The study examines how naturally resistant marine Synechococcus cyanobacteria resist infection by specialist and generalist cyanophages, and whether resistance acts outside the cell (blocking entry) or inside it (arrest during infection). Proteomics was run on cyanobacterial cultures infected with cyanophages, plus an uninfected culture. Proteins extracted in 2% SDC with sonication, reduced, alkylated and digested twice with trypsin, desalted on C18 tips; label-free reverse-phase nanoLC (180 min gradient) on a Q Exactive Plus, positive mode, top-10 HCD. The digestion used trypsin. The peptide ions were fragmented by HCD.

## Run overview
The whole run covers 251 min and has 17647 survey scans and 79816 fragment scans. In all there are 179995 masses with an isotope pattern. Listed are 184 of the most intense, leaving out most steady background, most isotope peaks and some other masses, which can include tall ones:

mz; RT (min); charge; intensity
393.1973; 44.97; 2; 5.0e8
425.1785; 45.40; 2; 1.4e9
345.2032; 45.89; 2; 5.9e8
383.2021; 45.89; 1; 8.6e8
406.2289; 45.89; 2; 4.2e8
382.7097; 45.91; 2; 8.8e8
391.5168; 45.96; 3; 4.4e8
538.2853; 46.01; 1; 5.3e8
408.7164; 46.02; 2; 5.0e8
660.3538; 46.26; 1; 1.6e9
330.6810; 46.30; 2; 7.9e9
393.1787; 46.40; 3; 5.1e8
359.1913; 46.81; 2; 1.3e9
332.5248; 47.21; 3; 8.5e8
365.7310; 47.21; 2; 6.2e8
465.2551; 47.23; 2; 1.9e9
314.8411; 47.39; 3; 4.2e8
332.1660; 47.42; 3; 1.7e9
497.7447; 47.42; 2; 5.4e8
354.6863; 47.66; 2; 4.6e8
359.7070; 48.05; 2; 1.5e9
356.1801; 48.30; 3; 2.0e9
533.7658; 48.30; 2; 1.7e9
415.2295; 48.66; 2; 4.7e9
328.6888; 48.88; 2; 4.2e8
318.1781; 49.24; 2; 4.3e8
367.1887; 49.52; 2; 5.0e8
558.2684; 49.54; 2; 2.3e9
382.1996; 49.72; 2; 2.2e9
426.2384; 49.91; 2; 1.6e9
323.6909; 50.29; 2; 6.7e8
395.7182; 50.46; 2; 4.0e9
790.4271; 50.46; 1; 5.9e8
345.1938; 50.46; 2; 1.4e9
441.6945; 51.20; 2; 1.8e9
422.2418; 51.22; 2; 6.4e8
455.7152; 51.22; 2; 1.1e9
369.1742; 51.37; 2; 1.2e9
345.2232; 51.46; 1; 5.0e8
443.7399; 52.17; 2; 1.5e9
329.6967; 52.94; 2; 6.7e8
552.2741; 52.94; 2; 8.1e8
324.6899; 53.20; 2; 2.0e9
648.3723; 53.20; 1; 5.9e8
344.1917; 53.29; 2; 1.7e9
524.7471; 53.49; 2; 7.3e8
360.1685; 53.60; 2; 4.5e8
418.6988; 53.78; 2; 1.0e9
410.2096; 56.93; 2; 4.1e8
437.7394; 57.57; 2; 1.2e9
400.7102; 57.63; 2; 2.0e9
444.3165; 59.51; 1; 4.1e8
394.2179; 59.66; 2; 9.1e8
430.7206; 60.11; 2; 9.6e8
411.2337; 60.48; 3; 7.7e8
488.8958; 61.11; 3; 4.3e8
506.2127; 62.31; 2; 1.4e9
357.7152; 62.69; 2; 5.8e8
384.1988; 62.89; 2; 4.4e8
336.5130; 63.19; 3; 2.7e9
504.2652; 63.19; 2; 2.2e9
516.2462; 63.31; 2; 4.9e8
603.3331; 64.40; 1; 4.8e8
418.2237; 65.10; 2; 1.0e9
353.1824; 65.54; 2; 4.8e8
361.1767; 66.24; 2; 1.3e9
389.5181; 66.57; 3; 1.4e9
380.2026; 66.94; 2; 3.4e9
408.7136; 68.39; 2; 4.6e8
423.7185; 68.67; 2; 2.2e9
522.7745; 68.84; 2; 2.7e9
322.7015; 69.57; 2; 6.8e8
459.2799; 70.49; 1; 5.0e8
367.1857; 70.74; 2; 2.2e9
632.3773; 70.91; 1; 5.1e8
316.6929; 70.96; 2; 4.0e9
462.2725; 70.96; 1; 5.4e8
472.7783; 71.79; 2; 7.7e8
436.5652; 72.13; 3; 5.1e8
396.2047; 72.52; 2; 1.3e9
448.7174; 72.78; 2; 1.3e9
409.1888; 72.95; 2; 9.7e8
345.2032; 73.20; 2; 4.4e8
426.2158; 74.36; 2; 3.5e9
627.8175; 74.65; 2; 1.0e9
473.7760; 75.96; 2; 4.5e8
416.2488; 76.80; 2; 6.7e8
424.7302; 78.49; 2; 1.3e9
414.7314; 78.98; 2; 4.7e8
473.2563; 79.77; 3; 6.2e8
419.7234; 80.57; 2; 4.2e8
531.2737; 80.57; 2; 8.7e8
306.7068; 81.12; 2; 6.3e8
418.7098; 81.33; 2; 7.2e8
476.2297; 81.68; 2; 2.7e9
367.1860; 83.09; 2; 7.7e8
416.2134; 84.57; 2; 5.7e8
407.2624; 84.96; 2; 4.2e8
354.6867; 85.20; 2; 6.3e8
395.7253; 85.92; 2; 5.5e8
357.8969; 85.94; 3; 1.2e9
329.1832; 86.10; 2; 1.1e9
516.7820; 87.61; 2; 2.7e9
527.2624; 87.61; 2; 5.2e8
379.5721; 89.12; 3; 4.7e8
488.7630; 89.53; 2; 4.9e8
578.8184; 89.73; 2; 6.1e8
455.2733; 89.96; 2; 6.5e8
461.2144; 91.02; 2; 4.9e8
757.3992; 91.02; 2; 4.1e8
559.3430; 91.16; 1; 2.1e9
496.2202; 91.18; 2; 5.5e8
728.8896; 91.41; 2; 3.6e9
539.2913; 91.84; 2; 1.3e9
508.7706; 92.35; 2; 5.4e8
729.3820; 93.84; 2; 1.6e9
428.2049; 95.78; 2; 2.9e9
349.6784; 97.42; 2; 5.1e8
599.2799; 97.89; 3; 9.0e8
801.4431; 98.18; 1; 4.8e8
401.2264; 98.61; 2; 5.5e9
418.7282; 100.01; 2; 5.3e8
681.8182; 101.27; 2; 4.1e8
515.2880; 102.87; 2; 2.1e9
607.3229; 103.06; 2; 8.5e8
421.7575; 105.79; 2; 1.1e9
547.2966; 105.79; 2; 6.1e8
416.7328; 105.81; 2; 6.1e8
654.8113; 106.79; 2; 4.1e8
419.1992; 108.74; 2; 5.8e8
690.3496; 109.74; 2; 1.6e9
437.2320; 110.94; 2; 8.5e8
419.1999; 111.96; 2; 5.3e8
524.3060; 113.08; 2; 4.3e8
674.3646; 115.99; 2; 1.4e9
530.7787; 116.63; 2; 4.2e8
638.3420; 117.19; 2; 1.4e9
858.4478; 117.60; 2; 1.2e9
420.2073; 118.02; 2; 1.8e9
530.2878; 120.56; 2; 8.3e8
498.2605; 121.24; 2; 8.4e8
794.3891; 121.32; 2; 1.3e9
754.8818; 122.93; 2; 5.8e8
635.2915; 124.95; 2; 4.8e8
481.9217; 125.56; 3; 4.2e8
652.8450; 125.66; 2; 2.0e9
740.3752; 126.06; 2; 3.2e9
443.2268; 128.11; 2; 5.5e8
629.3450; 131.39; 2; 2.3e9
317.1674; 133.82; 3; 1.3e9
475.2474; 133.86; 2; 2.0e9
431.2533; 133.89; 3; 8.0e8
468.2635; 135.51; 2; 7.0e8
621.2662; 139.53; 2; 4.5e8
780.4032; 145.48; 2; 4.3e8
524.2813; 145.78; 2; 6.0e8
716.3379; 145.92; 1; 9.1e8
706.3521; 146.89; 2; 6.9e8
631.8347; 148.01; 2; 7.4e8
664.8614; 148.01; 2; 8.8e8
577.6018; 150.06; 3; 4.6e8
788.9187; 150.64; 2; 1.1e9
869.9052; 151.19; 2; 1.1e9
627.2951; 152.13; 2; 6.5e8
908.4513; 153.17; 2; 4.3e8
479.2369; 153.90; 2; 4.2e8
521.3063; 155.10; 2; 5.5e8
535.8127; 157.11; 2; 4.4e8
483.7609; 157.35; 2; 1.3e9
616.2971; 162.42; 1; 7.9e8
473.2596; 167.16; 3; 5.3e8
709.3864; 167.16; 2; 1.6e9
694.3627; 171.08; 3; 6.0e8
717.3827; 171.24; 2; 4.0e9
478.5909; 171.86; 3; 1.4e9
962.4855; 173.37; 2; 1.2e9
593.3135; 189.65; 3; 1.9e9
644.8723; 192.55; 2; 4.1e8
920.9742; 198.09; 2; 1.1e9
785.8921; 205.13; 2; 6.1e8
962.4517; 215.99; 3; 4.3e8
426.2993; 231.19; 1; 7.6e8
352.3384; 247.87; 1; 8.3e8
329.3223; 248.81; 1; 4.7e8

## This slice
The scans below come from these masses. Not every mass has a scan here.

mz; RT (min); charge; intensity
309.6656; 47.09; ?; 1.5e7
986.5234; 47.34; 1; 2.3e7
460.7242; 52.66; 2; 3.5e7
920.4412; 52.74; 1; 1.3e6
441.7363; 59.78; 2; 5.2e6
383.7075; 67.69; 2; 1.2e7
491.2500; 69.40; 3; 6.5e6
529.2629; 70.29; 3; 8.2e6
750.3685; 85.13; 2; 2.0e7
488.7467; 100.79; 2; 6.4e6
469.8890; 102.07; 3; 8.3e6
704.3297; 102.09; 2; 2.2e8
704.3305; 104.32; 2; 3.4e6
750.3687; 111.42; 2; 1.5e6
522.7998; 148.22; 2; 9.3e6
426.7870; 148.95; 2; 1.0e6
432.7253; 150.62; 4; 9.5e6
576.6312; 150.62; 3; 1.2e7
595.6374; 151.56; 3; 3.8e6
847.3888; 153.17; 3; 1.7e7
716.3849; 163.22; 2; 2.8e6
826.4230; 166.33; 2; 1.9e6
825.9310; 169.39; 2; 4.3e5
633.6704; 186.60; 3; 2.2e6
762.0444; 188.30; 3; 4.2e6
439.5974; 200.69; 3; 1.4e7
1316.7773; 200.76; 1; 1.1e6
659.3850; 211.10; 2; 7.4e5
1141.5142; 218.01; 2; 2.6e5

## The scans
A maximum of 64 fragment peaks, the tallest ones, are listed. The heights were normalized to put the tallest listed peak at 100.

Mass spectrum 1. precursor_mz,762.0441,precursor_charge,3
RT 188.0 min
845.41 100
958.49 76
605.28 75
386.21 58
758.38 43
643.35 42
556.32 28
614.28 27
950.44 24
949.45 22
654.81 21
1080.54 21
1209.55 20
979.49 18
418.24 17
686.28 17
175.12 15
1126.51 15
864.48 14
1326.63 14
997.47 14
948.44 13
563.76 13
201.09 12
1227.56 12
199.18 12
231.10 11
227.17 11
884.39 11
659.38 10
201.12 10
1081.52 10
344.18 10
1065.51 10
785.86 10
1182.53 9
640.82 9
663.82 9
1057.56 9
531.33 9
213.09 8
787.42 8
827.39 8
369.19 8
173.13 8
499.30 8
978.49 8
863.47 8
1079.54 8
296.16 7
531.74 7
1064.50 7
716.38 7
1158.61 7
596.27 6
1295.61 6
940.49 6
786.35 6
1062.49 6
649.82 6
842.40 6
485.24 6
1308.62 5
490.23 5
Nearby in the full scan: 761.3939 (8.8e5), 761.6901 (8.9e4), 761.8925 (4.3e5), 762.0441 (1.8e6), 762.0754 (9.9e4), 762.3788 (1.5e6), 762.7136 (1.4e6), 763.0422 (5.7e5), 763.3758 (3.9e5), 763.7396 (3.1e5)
Proposed peptide: FGGESHAPTLETVLSDSGLPNR (99%)
Ion assignments: y8 at 845.41 | y9 at 958.49 | b12-H2O++ at 605.28 | y3 at 386.21 | y7 at 758.38 | y6 at 643.35 | y5 at 556.32 | b12++ at 614.28 | b13-H2O++ at 654.81 | b12-H2O at 1209.55 | b7 at 686.28 | y1 at 175.12 | b11 at 1126.51 | b13 at 1326.63 | b10 at 997.47 | b11++ at 563.76 | b12 at 1227.56 | internal-ET at 231.10 | b9 at 884.39 | internal-TV at 201.12 | internal-TLE at 344.18 | b13++ at 663.82 | y10 at 1057.56 | internal-ET-H2O at 213.09 | y8-H2O at 827.39 | y3-NH3 at 369.19 | internal-TV-CO at 173.13 | y11 at 1158.61 | y9-H2O at 940.49 | b13-H2O at 1308.62 | b10-H2O++ at 490.23

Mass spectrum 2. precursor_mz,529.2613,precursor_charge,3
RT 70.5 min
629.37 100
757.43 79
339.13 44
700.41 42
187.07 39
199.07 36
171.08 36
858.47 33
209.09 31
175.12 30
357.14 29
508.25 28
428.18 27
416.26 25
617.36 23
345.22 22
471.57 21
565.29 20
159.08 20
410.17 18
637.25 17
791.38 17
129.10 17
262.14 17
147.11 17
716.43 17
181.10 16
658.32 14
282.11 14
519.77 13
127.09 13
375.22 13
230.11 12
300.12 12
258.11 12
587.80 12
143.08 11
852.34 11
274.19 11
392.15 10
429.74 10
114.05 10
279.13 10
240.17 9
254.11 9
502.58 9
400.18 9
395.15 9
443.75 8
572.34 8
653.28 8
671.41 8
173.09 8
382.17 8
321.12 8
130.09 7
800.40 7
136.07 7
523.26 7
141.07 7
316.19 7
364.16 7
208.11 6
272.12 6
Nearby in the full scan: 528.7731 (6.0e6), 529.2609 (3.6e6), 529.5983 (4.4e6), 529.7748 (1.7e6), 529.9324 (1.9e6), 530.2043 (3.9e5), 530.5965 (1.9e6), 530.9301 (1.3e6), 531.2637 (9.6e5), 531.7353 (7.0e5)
Proposed peptide: QPGEAGDSQVK[Glutaryl]IDK (40%)
Ion assignments: b2-NH3 at 209.09 | y4 at 617.36 | b7-H2O at 637.25 | y1-H2O at 129.10 | y2 at 262.14 | y1 at 147.11 | y5 at 716.43 | y3 at 375.22 | y10++ at 587.80 | b9-H2O at 852.34 | b4-NH3 at 395.15 | y1-NH3 at 130.09 | precursor-H2O+++ at 523.26 | b2-H2O at 208.11

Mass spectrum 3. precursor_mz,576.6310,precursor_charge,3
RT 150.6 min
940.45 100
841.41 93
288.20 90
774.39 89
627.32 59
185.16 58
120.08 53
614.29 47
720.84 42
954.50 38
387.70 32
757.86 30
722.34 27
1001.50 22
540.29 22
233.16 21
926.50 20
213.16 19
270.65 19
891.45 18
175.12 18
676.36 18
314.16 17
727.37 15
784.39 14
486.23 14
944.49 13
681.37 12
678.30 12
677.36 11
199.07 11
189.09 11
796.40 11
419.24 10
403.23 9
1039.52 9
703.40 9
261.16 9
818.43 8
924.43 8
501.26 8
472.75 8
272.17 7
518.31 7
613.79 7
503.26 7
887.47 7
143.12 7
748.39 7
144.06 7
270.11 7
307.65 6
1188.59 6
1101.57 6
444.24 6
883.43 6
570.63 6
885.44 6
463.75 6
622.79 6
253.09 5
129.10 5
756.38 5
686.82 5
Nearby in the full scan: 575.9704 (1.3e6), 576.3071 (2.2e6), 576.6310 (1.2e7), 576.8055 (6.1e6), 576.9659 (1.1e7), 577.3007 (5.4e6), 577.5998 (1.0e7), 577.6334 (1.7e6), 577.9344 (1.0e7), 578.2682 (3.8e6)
Proposed peptide: VRDDQLGGIFSHDIR (99%)
Ion assignments: b8 at 841.41 | y2 at 288.20 | y6 at 774.39 | y5 at 627.32 | b2-NH3++ at 120.08 | b5 at 614.29 | b13++ at 720.84 | b9 at 954.50 | y6++ at 387.70 | y9 at 1001.50 | y4 at 540.29 | internal-IF-CO at 233.16 | a9 at 926.50 | y4++ at 270.65 | y1 at 175.12 | y5++ at 314.16 | b6 at 727.37 | b7 at 784.39 | b4 at 486.23 | y8 at 944.49 | y3 at 403.23 | internal-IF at 261.16 | y9++ at 501.26 | y8++ at 472.75 | y7 at 887.47 | b5++ at 307.65 | b11 at 1188.59 | b10 at 1101.57 | y7++ at 444.24 | precursor-H2O+++ at 570.63 | internal-HD at 253.09 | y6-H2O at 756.38

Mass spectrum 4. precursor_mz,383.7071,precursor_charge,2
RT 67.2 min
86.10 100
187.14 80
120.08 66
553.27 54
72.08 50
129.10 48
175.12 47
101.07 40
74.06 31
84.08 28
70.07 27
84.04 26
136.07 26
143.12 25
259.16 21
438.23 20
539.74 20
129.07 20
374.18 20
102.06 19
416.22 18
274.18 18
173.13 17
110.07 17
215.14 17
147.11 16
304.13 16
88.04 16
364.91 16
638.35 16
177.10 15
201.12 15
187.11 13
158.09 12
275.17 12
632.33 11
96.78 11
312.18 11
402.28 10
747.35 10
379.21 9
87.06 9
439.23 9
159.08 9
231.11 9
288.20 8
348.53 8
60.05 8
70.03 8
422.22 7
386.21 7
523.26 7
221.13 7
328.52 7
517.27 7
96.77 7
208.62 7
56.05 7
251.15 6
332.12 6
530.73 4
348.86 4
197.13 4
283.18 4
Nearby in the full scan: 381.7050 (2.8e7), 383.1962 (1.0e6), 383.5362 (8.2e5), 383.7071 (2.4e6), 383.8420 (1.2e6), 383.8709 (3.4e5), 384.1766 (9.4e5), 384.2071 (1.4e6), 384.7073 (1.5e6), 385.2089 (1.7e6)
Proposed peptide: GASLYGAK (90%)
Ion assignments: immonium L/I at 86.10 | y1-H2O at 129.10 | a2 at 101.07 | immonium K-NH3 at 84.08 | immonium Y at 136.07 | y4 at 438.23 | b2 at 129.07 | y1 at 147.11 | y6 at 638.35 | y2-NH3 at 201.12 | y3 at 275.17 | immonium S at 60.05

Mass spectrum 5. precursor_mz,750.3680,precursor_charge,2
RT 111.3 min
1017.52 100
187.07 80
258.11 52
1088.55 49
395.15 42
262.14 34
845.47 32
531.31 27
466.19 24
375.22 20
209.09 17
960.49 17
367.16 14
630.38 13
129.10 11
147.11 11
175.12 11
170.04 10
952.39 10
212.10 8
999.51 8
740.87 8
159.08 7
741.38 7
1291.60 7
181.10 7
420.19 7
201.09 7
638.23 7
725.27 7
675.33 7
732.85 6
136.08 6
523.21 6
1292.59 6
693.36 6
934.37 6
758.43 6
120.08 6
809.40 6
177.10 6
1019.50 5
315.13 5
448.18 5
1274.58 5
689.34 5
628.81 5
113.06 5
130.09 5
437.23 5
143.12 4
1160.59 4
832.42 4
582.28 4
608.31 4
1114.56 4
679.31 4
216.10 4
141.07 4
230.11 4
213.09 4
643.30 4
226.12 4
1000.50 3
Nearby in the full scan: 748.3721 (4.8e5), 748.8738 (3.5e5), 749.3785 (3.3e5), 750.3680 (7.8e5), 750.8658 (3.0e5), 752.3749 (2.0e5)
Proposed peptide: QPGEAGDSQVK[Formyl]IDK (90%)
Ion assignments: y9 at 1017.52 | internal-GE at 187.07 | internal-GEA at 258.11 | y10 at 1088.55 | b4-NH3 at 395.15 | y2 at 262.14 | y7 at 845.47 | y4 at 531.31 | b5-NH3 at 466.19 | y3 at 375.22 | b2-NH3 at 209.09 | y8 at 960.49 | y5 at 630.38 | y1-H2O at 129.10 | y1 at 147.11 | b10-NH3 at 952.39 | y9-H2O at 999.51 | internal-GE-CO at 159.08 | internal-EA at 201.09 | b7-NH3 at 638.23 | b8-NH3 at 725.27 | b6-NH3 at 523.21 | y6 at 758.43 | internal-GEAG at 315.13 | y12-H2O++ at 628.81 | y1-NH3 at 130.09 | internal-SQ at 216.10 | b2 at 226.12

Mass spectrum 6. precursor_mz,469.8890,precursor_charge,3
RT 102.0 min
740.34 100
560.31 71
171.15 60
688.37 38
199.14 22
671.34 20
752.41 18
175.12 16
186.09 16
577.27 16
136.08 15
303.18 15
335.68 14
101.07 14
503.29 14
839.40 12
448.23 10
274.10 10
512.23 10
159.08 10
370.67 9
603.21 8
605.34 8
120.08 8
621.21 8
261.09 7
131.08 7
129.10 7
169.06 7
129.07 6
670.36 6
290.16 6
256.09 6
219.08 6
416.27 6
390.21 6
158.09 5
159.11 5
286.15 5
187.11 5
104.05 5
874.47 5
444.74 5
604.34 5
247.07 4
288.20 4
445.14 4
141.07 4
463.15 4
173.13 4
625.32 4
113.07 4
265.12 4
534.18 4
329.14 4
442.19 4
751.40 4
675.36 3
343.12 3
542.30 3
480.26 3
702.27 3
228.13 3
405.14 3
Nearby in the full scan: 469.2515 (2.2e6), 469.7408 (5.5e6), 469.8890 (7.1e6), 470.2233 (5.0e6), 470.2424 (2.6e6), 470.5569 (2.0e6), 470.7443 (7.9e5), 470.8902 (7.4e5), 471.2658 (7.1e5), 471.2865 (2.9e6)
Proposed peptide: ASDMESVQGSIQR (99%)
Ion assignments: y5 at 560.31 | y6 at 688.37 | y6-NH3 at 671.34 | y1 at 175.12 | y2 at 303.18 | y6-H2O++ at 335.68 | immonium Q at 101.07 | y4 at 503.29 | b3 at 274.10 | b2 at 159.08 | b6-H2O at 603.21 | b6 at 621.21 | a2 at 131.08 | y6-H2O at 670.36 | b3-H2O at 256.09 | y1-NH3 at 158.09 | y2-NH3 at 286.15 | immonium M at 104.05 | y8 at 874.47 | b2-H2O at 141.07 | internal-SDME at 463.15 | b5 at 534.18 | y5-H2O at 542.30 | b7-H2O at 702.27 | b4 at 405.14

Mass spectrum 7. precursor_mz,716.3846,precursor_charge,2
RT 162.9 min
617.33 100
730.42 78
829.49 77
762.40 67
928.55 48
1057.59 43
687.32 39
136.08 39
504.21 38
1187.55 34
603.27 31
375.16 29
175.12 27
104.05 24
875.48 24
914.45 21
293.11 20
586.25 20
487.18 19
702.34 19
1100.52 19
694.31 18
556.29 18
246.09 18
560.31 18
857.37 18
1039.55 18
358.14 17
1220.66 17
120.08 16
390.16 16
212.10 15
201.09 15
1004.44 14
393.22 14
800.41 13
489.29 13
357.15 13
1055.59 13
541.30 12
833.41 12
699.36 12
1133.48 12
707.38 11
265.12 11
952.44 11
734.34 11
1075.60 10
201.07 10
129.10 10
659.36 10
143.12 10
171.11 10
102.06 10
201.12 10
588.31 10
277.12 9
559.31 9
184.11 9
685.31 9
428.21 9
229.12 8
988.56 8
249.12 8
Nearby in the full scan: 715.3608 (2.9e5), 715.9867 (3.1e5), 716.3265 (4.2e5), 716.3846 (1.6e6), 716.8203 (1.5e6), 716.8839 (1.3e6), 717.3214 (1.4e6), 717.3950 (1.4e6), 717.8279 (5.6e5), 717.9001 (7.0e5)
Proposed peptide: NPYEVVIGAGGLSR (99%)
Ion assignments: y7 at 617.33 | y8 at 730.42 | y9 at 829.49 | y10 at 928.55 | y11 at 1057.59 | immonium Y at 136.08 | b4 at 504.21 | b5 at 603.27 | b3 at 375.16 | y1 at 175.12 | internal-YE at 293.11 | b5-NH3 at 586.25 | b4-NH3 at 487.18 | b6 at 702.34 | y6 at 560.31 | b3-NH3 at 358.14 | y12 at 1220.66 | internal-PYE at 390.16 | b2 at 212.10 | b3-H2O at 357.15 | precursor-H2O++ at 707.38 | internal-YE-CO at 265.12 | y13++ at 659.36 | internal-IG-CO at 143.12 | internal-IG at 171.11 | immonium E at 102.06 | internal-LS at 201.12 | a2 at 184.11 | b6-NH3 at 685.31 | internal-EV at 229.12

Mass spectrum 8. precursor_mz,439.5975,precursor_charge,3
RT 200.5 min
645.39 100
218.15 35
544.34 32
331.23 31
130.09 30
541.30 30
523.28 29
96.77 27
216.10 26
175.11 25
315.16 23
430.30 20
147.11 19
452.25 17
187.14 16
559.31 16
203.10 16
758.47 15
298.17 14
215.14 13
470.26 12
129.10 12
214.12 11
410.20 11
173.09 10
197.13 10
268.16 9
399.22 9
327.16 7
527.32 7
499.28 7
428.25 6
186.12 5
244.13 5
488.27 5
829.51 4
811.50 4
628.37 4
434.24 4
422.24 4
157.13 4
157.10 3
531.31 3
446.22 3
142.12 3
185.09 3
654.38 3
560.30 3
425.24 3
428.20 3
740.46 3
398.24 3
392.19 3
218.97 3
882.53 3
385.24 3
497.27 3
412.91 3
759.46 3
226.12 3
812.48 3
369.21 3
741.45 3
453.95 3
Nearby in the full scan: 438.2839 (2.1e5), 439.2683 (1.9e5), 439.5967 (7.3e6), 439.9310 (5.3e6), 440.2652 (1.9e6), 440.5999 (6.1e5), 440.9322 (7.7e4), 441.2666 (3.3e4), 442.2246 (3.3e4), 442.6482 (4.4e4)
Proposed peptide: TTLTAAITNVLAK (99%)
Ion assignments: y6 at 645.39 | y2 at 218.15 | y5 at 544.34 | y3 at 331.23 | y1-NH3 at 130.09 | b6-H2O at 541.30 | internal-TN at 216.10 | a2 at 175.11 | internal-TNV at 315.16 | y4 at 430.30 | y1 at 147.11 | internal-TL-CO at 187.14 | b6 at 559.31 | b2 at 203.10 | y7 at 758.47 | b3-H2O at 298.17 | internal-TL at 215.14 | b5-H2O at 470.26 | y1-H2O at 129.10 | internal-NV at 214.12 | internal-TA at 173.09 | internal-TL-H2O at 197.13 | b4-H2O at 399.22 | y5-NH3 at 527.32 | internal-NV-CO at 186.12 | internal-TAA at 244.13 | b5 at 488.27 | y8 at 829.51 | y8-H2O at 811.50 | y6-NH3 at 628.37 | a6 at 531.31 | b2-H2O at 185.09 | b7-H2O at 654.38 | y7-H2O at 740.46 | internal-NVLA at 398.24 | internal-TAA-H2O at 226.12 | y8-NH3 at 812.48 | y7-NH3 at 741.45

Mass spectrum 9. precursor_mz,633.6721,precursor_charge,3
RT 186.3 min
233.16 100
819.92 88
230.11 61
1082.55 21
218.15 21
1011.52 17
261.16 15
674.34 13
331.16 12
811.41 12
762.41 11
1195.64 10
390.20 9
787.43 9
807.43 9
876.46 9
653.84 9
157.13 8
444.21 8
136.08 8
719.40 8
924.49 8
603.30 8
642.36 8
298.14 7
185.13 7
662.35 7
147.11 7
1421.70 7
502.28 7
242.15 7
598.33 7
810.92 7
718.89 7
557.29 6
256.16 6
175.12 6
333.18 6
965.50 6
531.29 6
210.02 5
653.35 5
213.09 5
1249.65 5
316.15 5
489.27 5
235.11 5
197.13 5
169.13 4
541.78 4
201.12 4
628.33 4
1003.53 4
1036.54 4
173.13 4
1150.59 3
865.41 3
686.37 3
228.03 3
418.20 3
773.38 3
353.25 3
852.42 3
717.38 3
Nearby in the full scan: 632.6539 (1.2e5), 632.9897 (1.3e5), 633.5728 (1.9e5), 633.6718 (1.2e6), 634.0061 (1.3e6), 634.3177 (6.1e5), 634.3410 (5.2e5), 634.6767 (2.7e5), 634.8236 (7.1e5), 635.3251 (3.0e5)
Proposed peptide: FIN[Deamidated]SLQLASHLANVGDAK (99%)
Ion assignments: a2 at 233.16 | y16++ at 819.92 | y11 at 1082.55 | y2 at 218.15 | y10 at 1011.52 | b2 at 261.16 | y7 at 674.34 | y16-NH3++ at 811.41 | y15++ at 762.41 | y12 at 1195.64 | y4 at 390.20 | y8 at 787.43 | y17++ at 876.46 | y13-NH3++ at 653.84 | internal-LA-CO at 157.13 | internal-N[Deamidated]SLQ at 444.21 | y14++ isotope at 719.40 | y9 at 924.49 | internal-LA at 185.13 | y13++ at 662.35 | y1 at 147.11 | internal-LQ at 242.15 | y12++ at 598.33 | y16-H2O++ at 810.92 | y14++ at 718.89 | y3 at 333.18 | y13-H2O++ at 653.35 | y3-NH3 at 316.15 | y5 at 489.27 | y11++ at 541.78 | y2-NH3 at 201.12

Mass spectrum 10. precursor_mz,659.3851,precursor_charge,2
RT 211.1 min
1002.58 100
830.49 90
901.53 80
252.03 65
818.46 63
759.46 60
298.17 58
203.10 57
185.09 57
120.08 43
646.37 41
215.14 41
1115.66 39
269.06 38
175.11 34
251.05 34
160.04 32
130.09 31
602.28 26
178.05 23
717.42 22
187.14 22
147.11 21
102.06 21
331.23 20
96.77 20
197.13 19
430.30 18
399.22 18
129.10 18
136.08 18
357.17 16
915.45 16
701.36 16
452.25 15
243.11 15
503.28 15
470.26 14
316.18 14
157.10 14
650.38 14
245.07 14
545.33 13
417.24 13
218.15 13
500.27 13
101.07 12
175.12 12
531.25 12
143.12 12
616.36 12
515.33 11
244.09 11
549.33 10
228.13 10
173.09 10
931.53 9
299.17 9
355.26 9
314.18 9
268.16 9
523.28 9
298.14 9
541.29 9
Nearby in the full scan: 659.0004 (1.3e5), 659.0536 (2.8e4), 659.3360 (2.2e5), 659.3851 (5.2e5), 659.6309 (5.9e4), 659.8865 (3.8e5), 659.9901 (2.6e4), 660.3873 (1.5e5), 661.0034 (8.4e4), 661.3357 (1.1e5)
Compared with scan 8, this peptide measures about 0.98 Da heavier. Recurring here: scan 8's b2, y1, y2, y3 and y4. Moved by the same mass: scan 8's y5 to 545.33, y6 to 646.37, y7 to 759.46, y8 to 830.49.
Proposed peptide: TTLTAAITN[Deamidated]VLAK (99%)
Ion assignments: y10 at 1002.58 | y8 at 830.49 | y9 at 901.53 | y7 at 759.46 | b3-H2O at 298.17 | b2 at 203.10 | b2-H2O at 185.09 | y6 at 646.37 | internal-TL at 215.14 | y11 at 1115.66 | a2 at 175.11 | y1-NH3 at 130.09 | internal-TL-CO at 187.14 | y1 at 147.11 | y3 at 331.23 | internal-TL-H2O at 197.13 | y4 at 430.30 | b4-H2O at 399.22 | y1-H2O at 129.10 | b5-H2O at 470.26 | b3 at 316.18 | precursor-H2O++ at 650.38 | y5 at 545.33 | b4 at 417.24 | y2 at 218.15 | y11-H2O++ at 549.33 | internal-TA at 173.09 | b6-H2O at 541.29

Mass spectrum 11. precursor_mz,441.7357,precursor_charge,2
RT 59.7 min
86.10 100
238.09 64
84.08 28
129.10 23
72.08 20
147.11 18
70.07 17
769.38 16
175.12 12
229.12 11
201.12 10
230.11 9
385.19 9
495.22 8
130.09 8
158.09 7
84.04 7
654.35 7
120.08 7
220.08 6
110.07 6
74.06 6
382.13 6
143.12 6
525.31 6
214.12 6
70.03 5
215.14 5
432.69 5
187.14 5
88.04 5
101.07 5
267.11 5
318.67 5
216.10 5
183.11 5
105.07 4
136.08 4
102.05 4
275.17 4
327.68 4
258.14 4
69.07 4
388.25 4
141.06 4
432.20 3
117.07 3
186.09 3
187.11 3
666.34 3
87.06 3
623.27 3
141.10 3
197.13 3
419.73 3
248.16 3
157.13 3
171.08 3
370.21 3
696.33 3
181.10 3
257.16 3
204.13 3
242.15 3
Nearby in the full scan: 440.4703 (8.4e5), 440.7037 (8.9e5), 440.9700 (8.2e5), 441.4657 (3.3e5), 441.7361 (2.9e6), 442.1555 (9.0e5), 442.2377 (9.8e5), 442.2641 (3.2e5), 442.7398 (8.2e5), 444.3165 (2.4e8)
Proposed peptide: IDEHIQK (99%)
Ion assignments: immonium L/I at 86.10 | immonium K-NH3 at 84.08 | y1-H2O at 129.10 | y1 at 147.11 | y6 at 769.38 | b2 at 229.12 | a2 at 201.12 | y6++ at 385.19 | b4 at 495.22 | y1-NH3 at 130.09 | immonium E-H2O at 84.04 | y5 at 654.35 | immonium H at 110.07 | internal-DEH at 382.13 | y4 at 525.31 | immonium D at 88.04 | immonium Q at 101.07 | y5-H2O++ at 318.67 | immonium E at 102.05 | y2 at 275.17 | y5++ at 327.68 | y2-NH3 at 258.14 | y3 at 388.25 | y2-H2O at 257.16

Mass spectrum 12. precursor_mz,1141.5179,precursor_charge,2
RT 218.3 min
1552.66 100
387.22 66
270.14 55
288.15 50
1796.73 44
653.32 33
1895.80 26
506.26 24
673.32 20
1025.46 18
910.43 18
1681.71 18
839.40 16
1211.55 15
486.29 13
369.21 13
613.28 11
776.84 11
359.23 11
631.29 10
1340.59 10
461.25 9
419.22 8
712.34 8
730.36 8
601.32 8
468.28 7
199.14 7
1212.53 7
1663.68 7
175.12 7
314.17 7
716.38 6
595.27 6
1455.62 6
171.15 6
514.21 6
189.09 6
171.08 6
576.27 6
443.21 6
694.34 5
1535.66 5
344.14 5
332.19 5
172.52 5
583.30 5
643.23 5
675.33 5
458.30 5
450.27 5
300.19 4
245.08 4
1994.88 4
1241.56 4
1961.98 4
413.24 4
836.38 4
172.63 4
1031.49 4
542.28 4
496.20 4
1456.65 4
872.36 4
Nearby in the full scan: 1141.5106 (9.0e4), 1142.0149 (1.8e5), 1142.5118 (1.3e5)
Proposed peptide: STVVVDEPDEWDAWFSSNAK (99%)
Ion assignments: y13 at 1552.66 | b4 at 387.22 | b3-H2O at 270.14 | b3 at 288.15 | y15 at 1796.73 | y6 at 653.32 | y16 at 1895.80 | y5 at 506.26 | y9 at 1025.46 | y8 at 910.43 | y14 at 1681.71 | y7 at 839.40 | y10 at 1211.55 | b5 at 486.29 | b4-H2O at 369.21 | y13++ at 776.84 | a4 at 359.23 | y11 at 1340.59 | y4 at 419.22 | b7-H2O at 712.34 | b7 at 730.36 | b6 at 601.32 | b5-H2O at 468.28 | internal-VV at 199.14 | y14-H2O at 1663.68 | internal-VVD at 314.17 | y12 at 1455.62 | internal-VV-CO at 171.15 | b2 at 189.09 | b2-H2O at 171.08 | internal-VVDE at 443.21 | internal-VDE at 344.14 | y3 at 332.19 | b6-H2O at 583.30 | internal-PDEWD at 643.23 | a5 at 458.30 | internal-TVV at 300.19 | internal-DE at 245.08 | y17 at 1994.88 | internal-VVVD at 413.24

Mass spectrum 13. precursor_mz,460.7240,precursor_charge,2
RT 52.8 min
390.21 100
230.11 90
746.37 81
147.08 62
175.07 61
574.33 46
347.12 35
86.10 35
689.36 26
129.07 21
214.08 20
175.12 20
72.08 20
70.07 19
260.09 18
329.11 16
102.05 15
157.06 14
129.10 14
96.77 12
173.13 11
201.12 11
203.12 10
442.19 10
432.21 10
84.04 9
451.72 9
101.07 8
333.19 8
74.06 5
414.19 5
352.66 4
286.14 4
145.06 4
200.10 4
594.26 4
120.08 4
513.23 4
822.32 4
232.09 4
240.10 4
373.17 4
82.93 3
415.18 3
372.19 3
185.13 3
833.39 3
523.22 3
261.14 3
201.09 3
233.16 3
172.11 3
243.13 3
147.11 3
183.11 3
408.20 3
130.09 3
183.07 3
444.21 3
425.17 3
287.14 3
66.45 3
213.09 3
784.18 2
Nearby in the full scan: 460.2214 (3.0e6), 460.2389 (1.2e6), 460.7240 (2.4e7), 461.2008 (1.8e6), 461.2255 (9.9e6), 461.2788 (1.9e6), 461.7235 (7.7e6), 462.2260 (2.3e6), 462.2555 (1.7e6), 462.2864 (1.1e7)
Proposed peptide: SSGDLAGSAR (99%)
Ion assignments: y4 at 390.21 | y8 at 746.37 | a2 at 147.08 | b2 at 175.07 | y6 at 574.33 | b4 at 347.12 | immonium L/I at 86.10 | y7 at 689.36 | internal-AG at 129.07 | b3-H2O at 214.08 | y1 at 175.12 | internal-SGD at 260.09 | b4-H2O at 329.11 | b2-H2O at 157.06 | b5-H2O at 442.19 | precursor-H2O++ at 451.72 | internal-AG-CO at 101.07 | y3 at 333.19 | internal-GDL at 286.14 | internal-SG at 145.06 | b6-H2O at 513.23 | b3 at 232.09 | internal-SGDL at 373.17 | internal-LA at 185.13 | y9-H2O++ at 408.20

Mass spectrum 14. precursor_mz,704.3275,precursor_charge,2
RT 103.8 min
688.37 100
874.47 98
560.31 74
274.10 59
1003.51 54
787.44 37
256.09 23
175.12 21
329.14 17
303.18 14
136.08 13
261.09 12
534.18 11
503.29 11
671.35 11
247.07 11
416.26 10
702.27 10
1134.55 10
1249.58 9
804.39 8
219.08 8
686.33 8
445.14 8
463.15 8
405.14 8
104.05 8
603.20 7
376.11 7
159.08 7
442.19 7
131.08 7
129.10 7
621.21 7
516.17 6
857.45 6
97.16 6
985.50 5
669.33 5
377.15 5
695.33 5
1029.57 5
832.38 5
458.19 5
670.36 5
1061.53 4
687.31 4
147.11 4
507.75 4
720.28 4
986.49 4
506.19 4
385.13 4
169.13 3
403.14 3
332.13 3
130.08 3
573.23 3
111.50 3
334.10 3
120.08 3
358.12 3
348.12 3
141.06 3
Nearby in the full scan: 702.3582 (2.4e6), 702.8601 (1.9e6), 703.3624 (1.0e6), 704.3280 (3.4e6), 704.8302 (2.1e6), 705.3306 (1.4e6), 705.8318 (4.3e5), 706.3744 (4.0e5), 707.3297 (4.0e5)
The same neutral mass as scan 6, at another charge, but 2 min later. The peaks in common include that scan's b5, b6, y1, y2, y4, y5, y6 and y8.
Proposed peptide: ASDMESVQGSIQR (99%)
Ion assignments: y6 at 688.37 | y8 at 874.47 | y5 at 560.31 | b3 at 274.10 | y9 at 1003.51 | y7 at 787.44 | b3-H2O at 256.09 | y1 at 175.12 | y2 at 303.18 | internal-ME at 261.09 | b5 at 534.18 | y4 at 503.29 | y6-NH3 at 671.35 | internal-DM at 247.07 | y3 at 416.26 | b7-H2O at 702.27 | y10 at 1134.55 | y11 at 1249.58 | internal-DM-CO at 219.08 | internal-SDME at 463.15 | b4 at 405.14 | immonium M at 104.05 | b6-H2O at 603.20 | internal-DME at 376.11 | b2 at 159.08 | a2 at 131.08 | b6 at 621.21 | b5-H2O at 516.17 | y8-NH3 at 857.45 | y9-H2O at 985.50 | a4 at 377.15 | precursor-H2O++ at 695.33 | y6-H2O at 670.36 | b7 at 720.28 | y9-NH3 at 986.49 | a5 at 506.19 | internal-SDM at 334.10 | internal-MES at 348.12 | b2-H2O at 141.06

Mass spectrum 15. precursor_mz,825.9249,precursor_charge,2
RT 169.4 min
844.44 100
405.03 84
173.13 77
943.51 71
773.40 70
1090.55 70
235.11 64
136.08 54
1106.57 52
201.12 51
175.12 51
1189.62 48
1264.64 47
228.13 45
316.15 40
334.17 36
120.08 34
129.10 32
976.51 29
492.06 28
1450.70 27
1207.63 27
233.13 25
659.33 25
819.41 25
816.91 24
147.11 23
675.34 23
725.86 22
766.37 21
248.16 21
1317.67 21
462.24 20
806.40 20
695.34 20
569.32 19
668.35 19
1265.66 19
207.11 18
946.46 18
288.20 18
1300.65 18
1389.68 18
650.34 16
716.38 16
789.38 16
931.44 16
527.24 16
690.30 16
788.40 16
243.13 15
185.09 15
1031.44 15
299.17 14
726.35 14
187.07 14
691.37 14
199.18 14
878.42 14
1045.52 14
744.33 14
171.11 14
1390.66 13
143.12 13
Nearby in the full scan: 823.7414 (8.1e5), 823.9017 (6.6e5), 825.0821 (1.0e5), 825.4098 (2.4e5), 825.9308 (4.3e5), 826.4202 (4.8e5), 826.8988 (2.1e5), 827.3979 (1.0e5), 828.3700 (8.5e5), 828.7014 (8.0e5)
Proposed peptide: YAVQVNGLDC[Carbamidomethyl]LAVTK (99%)
Ion assignments: y10 at 1090.55 | b2 at 235.11 | immonium Y at 136.08 | y11 at 1189.62 | b3 at 334.17 | y1-H2O at 129.10 | y9 at 976.51 | y12++ at 659.33 | precursor-H2O++ at 816.91 | y1 at 147.11 | b6 at 675.34 | y2 at 248.16 | y12 at 1317.67 | b4 at 462.24 | y7 at 806.40 | a2 at 207.11 | y12-NH3 at 1300.65 | y12-H2O++ at 650.34 | y7-NH3 at 789.38 | y7-H2O at 788.40 | internal-AVQ at 299.17 | y6 at 691.37

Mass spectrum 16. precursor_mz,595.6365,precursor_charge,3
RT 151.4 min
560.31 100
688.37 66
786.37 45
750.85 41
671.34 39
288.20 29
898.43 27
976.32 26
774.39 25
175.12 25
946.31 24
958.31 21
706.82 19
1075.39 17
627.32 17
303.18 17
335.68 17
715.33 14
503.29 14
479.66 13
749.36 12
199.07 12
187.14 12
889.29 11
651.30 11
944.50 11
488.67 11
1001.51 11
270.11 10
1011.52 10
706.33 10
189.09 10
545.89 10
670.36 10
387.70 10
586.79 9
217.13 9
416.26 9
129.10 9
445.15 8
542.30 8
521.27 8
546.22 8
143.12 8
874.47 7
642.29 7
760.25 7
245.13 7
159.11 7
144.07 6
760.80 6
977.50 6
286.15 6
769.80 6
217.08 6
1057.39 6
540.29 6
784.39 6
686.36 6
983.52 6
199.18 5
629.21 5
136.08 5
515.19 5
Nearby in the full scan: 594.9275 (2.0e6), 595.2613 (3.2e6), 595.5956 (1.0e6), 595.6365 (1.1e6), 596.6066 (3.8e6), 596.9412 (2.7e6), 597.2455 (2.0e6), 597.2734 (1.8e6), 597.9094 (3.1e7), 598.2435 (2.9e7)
Proposed peptide: VRDD[Carbamidomethyl]QLGGIFSHDIR (20%); else VRD[Carbamidomethyl]DQLGGIFSHDIR (20%); else [Carbamidomethyl]-VRDDQLGGIFSHDIR (15%)
Ion assignments under the best match: y2 at 288.20 | b8 at 898.43 | y6 at 774.39 | y1 at 175.12 | y5 at 627.32 | b13++ at 749.36 | y8 at 944.50 | y9 at 1001.51 | b9 at 1011.52 | y6++ at 387.70 | y4 at 540.29 | b6 at 784.39 | a9 at 983.52

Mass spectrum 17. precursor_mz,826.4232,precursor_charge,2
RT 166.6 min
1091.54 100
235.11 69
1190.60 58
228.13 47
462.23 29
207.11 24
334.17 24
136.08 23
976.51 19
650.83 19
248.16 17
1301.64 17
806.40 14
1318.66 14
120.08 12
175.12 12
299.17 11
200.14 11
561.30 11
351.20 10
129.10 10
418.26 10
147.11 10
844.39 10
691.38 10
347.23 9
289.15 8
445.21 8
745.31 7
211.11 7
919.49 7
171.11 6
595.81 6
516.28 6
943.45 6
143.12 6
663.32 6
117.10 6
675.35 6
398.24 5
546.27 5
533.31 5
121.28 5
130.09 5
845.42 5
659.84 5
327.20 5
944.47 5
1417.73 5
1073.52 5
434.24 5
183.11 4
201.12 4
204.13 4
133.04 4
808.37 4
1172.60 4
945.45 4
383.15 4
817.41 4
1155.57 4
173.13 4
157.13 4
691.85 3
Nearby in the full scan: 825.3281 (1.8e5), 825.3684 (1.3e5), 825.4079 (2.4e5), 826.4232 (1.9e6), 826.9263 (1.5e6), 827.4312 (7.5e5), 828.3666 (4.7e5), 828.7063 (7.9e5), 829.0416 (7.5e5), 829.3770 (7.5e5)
Compared with scan 15, this peptide measures about 1.00 Da heavier. Shared peaks include that scan's b2, b3, b4, y1, y2, y6, y7 and y9. Moved by the same mass, divided by the ion's charge: scan 15's y10 to 1091.54, y11 to 1190.60, y12 to 1318.66, y12++ to 659.84.
Proposed peptide: YAVQVN[Deamidated]GLDC[Carbamidomethyl]LAVTK (99%)
Ion assignments: y10 at 1091.54 | b2 at 235.11 | y11 at 1190.60 | internal-VQ at 228.13 | b4 at 462.23 | a2 at 207.11 | b3 at 334.17 | immonium Y at 136.08 | y9 at 976.51 | y12-H2O++ at 650.83 | y2 at 248.16 | y12-NH3 at 1301.64 | y7 at 806.40 | y12 at 1318.66 | internal-AVQ at 299.17 | internal-VQ-CO at 200.14 | b5 at 561.30 | y1-H2O at 129.10 | y4 at 418.26 | y1 at 147.11 | y6 at 691.38 | y3 at 347.23 | b4-NH3 at 445.21 | y8 at 919.49 | internal-AV at 171.11 | y11++ at 595.81 | b9-H2O at 943.45 | internal-AV-CO at 143.12 | internal-AVQV at 398.24 | y10++ at 546.27 | a5 at 533.31 | y1-NH3 at 130.09 | y12++ at 659.84 | internal-VQV at 327.20 | y13 at 1417.73 | y10-H2O at 1073.52 | a4 at 434.24 | internal-VT-H2O at 183.11 | internal-VT at 201.12 | immonium C(cam) at 133.04 | y11-H2O at 1172.60 | precursor-H2O++ at 817.41 | internal-VT-CO at 173.13

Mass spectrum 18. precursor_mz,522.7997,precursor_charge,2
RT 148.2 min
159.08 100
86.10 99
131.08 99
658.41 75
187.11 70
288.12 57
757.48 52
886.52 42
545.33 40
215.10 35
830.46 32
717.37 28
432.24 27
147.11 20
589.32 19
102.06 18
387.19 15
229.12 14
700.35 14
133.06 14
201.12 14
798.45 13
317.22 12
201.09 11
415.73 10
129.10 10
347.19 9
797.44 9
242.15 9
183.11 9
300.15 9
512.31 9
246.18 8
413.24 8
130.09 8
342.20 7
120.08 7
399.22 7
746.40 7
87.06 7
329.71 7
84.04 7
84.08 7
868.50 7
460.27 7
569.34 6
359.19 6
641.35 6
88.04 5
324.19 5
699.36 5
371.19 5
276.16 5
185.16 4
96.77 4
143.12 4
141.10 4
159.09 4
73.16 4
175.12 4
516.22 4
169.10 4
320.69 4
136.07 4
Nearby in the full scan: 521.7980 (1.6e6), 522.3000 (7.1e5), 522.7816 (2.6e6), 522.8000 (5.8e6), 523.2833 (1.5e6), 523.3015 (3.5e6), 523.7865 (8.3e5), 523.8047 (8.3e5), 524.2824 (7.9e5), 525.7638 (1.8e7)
Proposed peptide: SAEVLLDAVK (99%)
Ion assignments: b2 at 159.08 | immonium L/I at 86.10 | a2 at 131.08 | y6 at 658.41 | b3 at 288.12 | y7 at 757.48 | y8 at 886.52 | y5 at 545.33 | y4 at 432.24 | y1 at 147.11 | immonium E at 102.06 | b4 at 387.19 | internal-EV at 229.12 | internal-EV-CO at 201.12 | y3 at 317.22 | internal-AE at 201.09 | y1-H2O at 129.10 | internal-AEV at 300.15 | y2 at 246.18 | internal-AEVL at 413.24 | y1-NH3 at 130.09 | internal-EVL at 342.20 | internal-LDAV at 399.22 | y6++ at 329.71 | immonium E-H2O at 84.04 | immonium K-NH3 at 84.08 | y8-H2O at 868.50 | a4 at 359.19 | immonium D at 88.04 | internal-EVL-H2O at 324.19

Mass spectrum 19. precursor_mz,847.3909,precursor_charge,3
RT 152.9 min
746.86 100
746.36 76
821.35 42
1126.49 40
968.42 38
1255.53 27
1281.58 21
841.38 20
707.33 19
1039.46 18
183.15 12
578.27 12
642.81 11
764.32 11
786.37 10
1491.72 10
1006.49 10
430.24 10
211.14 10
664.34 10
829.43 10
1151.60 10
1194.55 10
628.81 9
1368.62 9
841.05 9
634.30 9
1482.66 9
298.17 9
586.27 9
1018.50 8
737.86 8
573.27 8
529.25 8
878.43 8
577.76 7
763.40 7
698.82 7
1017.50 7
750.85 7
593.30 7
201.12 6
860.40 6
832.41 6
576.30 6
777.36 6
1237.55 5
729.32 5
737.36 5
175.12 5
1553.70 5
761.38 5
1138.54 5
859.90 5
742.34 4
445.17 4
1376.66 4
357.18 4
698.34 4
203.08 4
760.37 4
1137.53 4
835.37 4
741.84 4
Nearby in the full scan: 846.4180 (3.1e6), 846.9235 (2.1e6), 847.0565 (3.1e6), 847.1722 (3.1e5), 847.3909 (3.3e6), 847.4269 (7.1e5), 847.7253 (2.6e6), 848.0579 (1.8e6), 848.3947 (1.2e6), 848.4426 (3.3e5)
Proposed peptide: not identified

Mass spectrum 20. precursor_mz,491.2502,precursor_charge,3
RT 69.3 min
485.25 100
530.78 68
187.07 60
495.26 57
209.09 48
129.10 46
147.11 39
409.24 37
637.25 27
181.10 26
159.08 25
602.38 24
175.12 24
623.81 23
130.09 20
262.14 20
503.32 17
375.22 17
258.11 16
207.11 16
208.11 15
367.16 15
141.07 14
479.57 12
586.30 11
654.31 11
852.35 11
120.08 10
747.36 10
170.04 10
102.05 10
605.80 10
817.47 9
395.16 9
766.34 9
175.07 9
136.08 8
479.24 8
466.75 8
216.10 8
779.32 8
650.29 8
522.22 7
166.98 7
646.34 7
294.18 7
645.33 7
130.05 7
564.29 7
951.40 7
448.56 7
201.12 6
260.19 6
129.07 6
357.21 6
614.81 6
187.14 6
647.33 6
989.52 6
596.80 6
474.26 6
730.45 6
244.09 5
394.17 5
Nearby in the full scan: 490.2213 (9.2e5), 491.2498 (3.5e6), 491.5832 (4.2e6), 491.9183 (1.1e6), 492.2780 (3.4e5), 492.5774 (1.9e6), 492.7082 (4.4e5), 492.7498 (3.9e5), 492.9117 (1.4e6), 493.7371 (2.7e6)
Relative to scan 5, the neutral mass is about 27.99 Da lighter. Recurring here: that scan's y1, y2 and y3. Shifted by that mass: that scan's y4 to 503.32, y5 to 602.38, y6 to 730.45, y7 to 817.47, y9 to 989.52.
Proposed peptide: QPGEAGDSQVKIDK (99%)
Ion assignments: precursor-H2O+++ at 485.25 | y10++ at 530.78 | internal-GE at 187.07 | y9++ at 495.26 | b2-NH3 at 209.09 | y1-H2O at 129.10 | y1 at 147.11 | y7++ at 409.24 | b7-H2O at 637.25 | internal-GE-CO at 159.08 | y5 at 602.38 | y12++ at 623.81 | y1-NH3 at 130.09 | y2 at 262.14 | y4 at 503.32 | y3 at 375.22 | internal-GEA at 258.11 | b2-H2O at 208.11 | y11-H2O++ at 586.30 | b13-H2O++ at 654.31 | b9-H2O at 852.35 | immonium E at 102.05 | b12++ at 605.80 | y7 at 817.47 | b4-NH3 at 395.16 | y8++ at 466.75 | internal-SQ at 216.10 | b10-H2O at 951.40 | y13+++ at 448.56 | internal-AG at 129.07 | y3-H2O at 357.21 | y12-H2O++ at 614.81 | y9 at 989.52 | b12-H2O++ at 596.80 | y6 at 730.45 | internal-AGD at 244.09 | b4-H2O at 394.17

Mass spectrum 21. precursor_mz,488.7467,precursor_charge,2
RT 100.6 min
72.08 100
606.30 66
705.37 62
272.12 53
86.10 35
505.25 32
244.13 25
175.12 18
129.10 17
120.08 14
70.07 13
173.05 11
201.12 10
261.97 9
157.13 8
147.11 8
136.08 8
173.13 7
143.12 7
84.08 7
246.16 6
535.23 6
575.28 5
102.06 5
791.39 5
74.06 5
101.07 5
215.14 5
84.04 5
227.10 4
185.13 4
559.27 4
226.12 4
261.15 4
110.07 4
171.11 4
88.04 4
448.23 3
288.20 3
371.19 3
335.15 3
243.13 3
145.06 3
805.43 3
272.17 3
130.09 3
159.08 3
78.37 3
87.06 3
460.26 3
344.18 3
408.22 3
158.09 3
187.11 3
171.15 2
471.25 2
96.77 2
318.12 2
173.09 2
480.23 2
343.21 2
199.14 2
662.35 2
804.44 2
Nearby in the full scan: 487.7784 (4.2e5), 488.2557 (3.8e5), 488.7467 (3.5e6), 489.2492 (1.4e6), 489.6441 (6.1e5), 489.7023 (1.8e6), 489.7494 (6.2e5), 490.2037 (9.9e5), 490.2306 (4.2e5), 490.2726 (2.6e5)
Proposed peptide: DGVVTGLC[Carbamidomethyl]R (99%)
Ion assignments: immonium V at 72.08 | y5 at 606.30 | y6 at 705.37 | b3 at 272.12 | immonium L/I at 86.10 | y4 at 505.25 | a3 at 244.13 | y1 at 175.12 | b2 at 173.05 | internal-VT at 201.12 | internal-VT-CO at 173.13 | internal-GL-CO at 143.12 | immonium T at 74.06 | internal-GL at 171.11 | a1 at 88.04 | y3 at 448.23 | b4 at 371.19 | y2 at 335.15 | a2 at 145.06 | internal-TG at 159.08 | y6-H2O++ at 344.18 | y1-NH3 at 158.09 | internal-VV-CO at 171.15 | y2-NH3 at 318.12 | precursor-NH3++ at 480.23 | internal-VV at 199.14 | y7 at 804.44

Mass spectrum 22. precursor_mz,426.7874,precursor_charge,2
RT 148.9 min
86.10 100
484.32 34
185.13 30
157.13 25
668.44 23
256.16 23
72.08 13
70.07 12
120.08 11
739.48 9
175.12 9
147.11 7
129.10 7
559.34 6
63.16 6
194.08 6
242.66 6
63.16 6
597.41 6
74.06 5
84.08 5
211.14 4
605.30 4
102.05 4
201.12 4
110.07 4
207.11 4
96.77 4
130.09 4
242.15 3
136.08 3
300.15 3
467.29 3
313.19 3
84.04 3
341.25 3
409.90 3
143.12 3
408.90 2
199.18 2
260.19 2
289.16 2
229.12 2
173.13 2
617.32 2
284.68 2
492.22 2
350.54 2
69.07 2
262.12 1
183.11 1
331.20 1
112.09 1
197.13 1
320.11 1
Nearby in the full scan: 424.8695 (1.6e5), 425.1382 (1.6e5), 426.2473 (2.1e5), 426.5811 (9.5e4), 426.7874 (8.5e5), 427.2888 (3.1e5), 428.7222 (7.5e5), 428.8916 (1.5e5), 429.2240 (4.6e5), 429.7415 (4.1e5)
Proposed peptide: LAALPLVR (98%)
Ion assignments: immonium L/I at 86.10 | y4 at 484.32 | b2 at 185.13 | a2 at 157.13 | y6 at 668.44 | b3 at 256.16 | immonium V at 72.08 | immonium P at 70.07 | y7 at 739.48 | y1 at 175.12 | y4++ at 242.66 | y5 at 597.41 | internal-LP at 211.14 | y4-NH3 at 467.29 | immonium R-NH3 at 112.09

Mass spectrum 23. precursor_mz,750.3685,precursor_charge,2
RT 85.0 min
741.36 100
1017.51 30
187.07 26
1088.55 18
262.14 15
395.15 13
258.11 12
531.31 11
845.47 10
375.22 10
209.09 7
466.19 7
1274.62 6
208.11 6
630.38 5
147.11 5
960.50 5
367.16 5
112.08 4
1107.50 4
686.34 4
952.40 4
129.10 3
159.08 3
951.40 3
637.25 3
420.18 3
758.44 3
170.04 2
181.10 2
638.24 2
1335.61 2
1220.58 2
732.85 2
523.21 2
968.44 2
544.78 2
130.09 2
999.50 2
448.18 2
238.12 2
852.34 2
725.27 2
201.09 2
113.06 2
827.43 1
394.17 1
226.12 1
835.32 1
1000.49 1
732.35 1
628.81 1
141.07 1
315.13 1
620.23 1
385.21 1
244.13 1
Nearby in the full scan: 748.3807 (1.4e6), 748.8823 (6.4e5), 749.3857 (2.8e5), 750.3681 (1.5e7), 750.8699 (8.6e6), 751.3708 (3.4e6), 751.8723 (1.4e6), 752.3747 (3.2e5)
The same precursor as scan 5, but 26 min earlier. Recurring here: scan 5's y3, y4, y5, y6, y7, y8, y9 and y10.
Proposed peptide: QPGEAGDSQVK[Formyl]IDK (90%)
Ion assignments: precursor-H2O++ at 741.36 | y9 at 1017.51 | internal-GE at 187.07 | y10 at 1088.55 | y2 at 262.14 | b4-NH3 at 395.15 | internal-GEA at 258.11 | y4 at 531.31 | y7 at 845.47 | y3 at 375.22 | b2-NH3 at 209.09 | b5-NH3 at 466.19 | y12 at 1274.62 | b2-H2O at 208.11 | y5 at 630.38 | y1 at 147.11 | y8 at 960.50 | b11-H2O at 1107.50 | y13++ at 686.34 | b10-NH3 at 952.40 | y1-H2O at 129.10 | internal-GE-CO at 159.08 | b7-H2O at 637.25 | y6 at 758.44 | b7-NH3 at 638.24 | b13-H2O at 1335.61 | b12-H2O at 1220.58 | b6-NH3 at 523.21 | y10++ at 544.78 | y1-NH3 at 130.09 | y9-H2O at 999.50 | b9-H2O at 852.34 | b8-NH3 at 725.27 | internal-EA at 201.09 | b4-H2O at 394.17 | b2 at 226.12 | y9-NH3 at 1000.49 | y12-H2O++ at 628.81 | internal-GEAG at 315.13 | internal-K[Formyl]ID at 385.21 | y2-H2O at 244.13

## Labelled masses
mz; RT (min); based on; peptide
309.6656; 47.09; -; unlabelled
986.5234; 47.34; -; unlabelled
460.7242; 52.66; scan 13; SSGDLAGSAR
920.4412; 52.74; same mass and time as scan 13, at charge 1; SSGDLAGSAR
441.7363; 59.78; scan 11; IDEHIQK
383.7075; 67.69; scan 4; GASLYGAK
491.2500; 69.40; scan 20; QPGEAGDSQVKIDK
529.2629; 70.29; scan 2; QPGEAGDSQVK[Glutaryl]IDK (only a guess)
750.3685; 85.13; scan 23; QPGEAGDSQVK[Formyl]IDK
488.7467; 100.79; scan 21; DGVVTGLC[Carbamidomethyl]R
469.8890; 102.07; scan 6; ASDMESVQGSIQR
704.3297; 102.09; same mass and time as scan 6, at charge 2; ASDMESVQGSIQR
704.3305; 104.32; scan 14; ASDMESVQGSIQR
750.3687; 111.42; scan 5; QPGEAGDSQVK[Formyl]IDK
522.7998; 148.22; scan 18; SAEVLLDAVK
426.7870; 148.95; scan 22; LAALPLVR
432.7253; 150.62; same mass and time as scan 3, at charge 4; VRDDQLGGIFSHDIR
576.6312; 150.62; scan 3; VRDDQLGGIFSHDIR
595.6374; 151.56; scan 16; VRDD[Carbamidomethyl]QLGGIFSHDIR (only a guess)
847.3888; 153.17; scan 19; unlabelled
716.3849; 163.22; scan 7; NPYEVVIGAGGLSR
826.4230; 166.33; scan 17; YAVQVN[Deamidated]GLDC[Carbamidomethyl]LAVTK
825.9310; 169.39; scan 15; YAVQVNGLDC[Carbamidomethyl]LAVTK
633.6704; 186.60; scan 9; FIN[Deamidated]SLQLASHLANVGDAK
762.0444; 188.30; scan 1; FGGESHAPTLETVLSDSGLPNR
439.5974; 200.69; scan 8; TTLTAAITNVLAK
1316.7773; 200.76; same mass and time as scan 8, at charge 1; TTLTAAITNVLAK
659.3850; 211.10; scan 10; TTLTAAITN[Deamidated]VLAK
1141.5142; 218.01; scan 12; STVVVDEPDEWDAWFSSNAK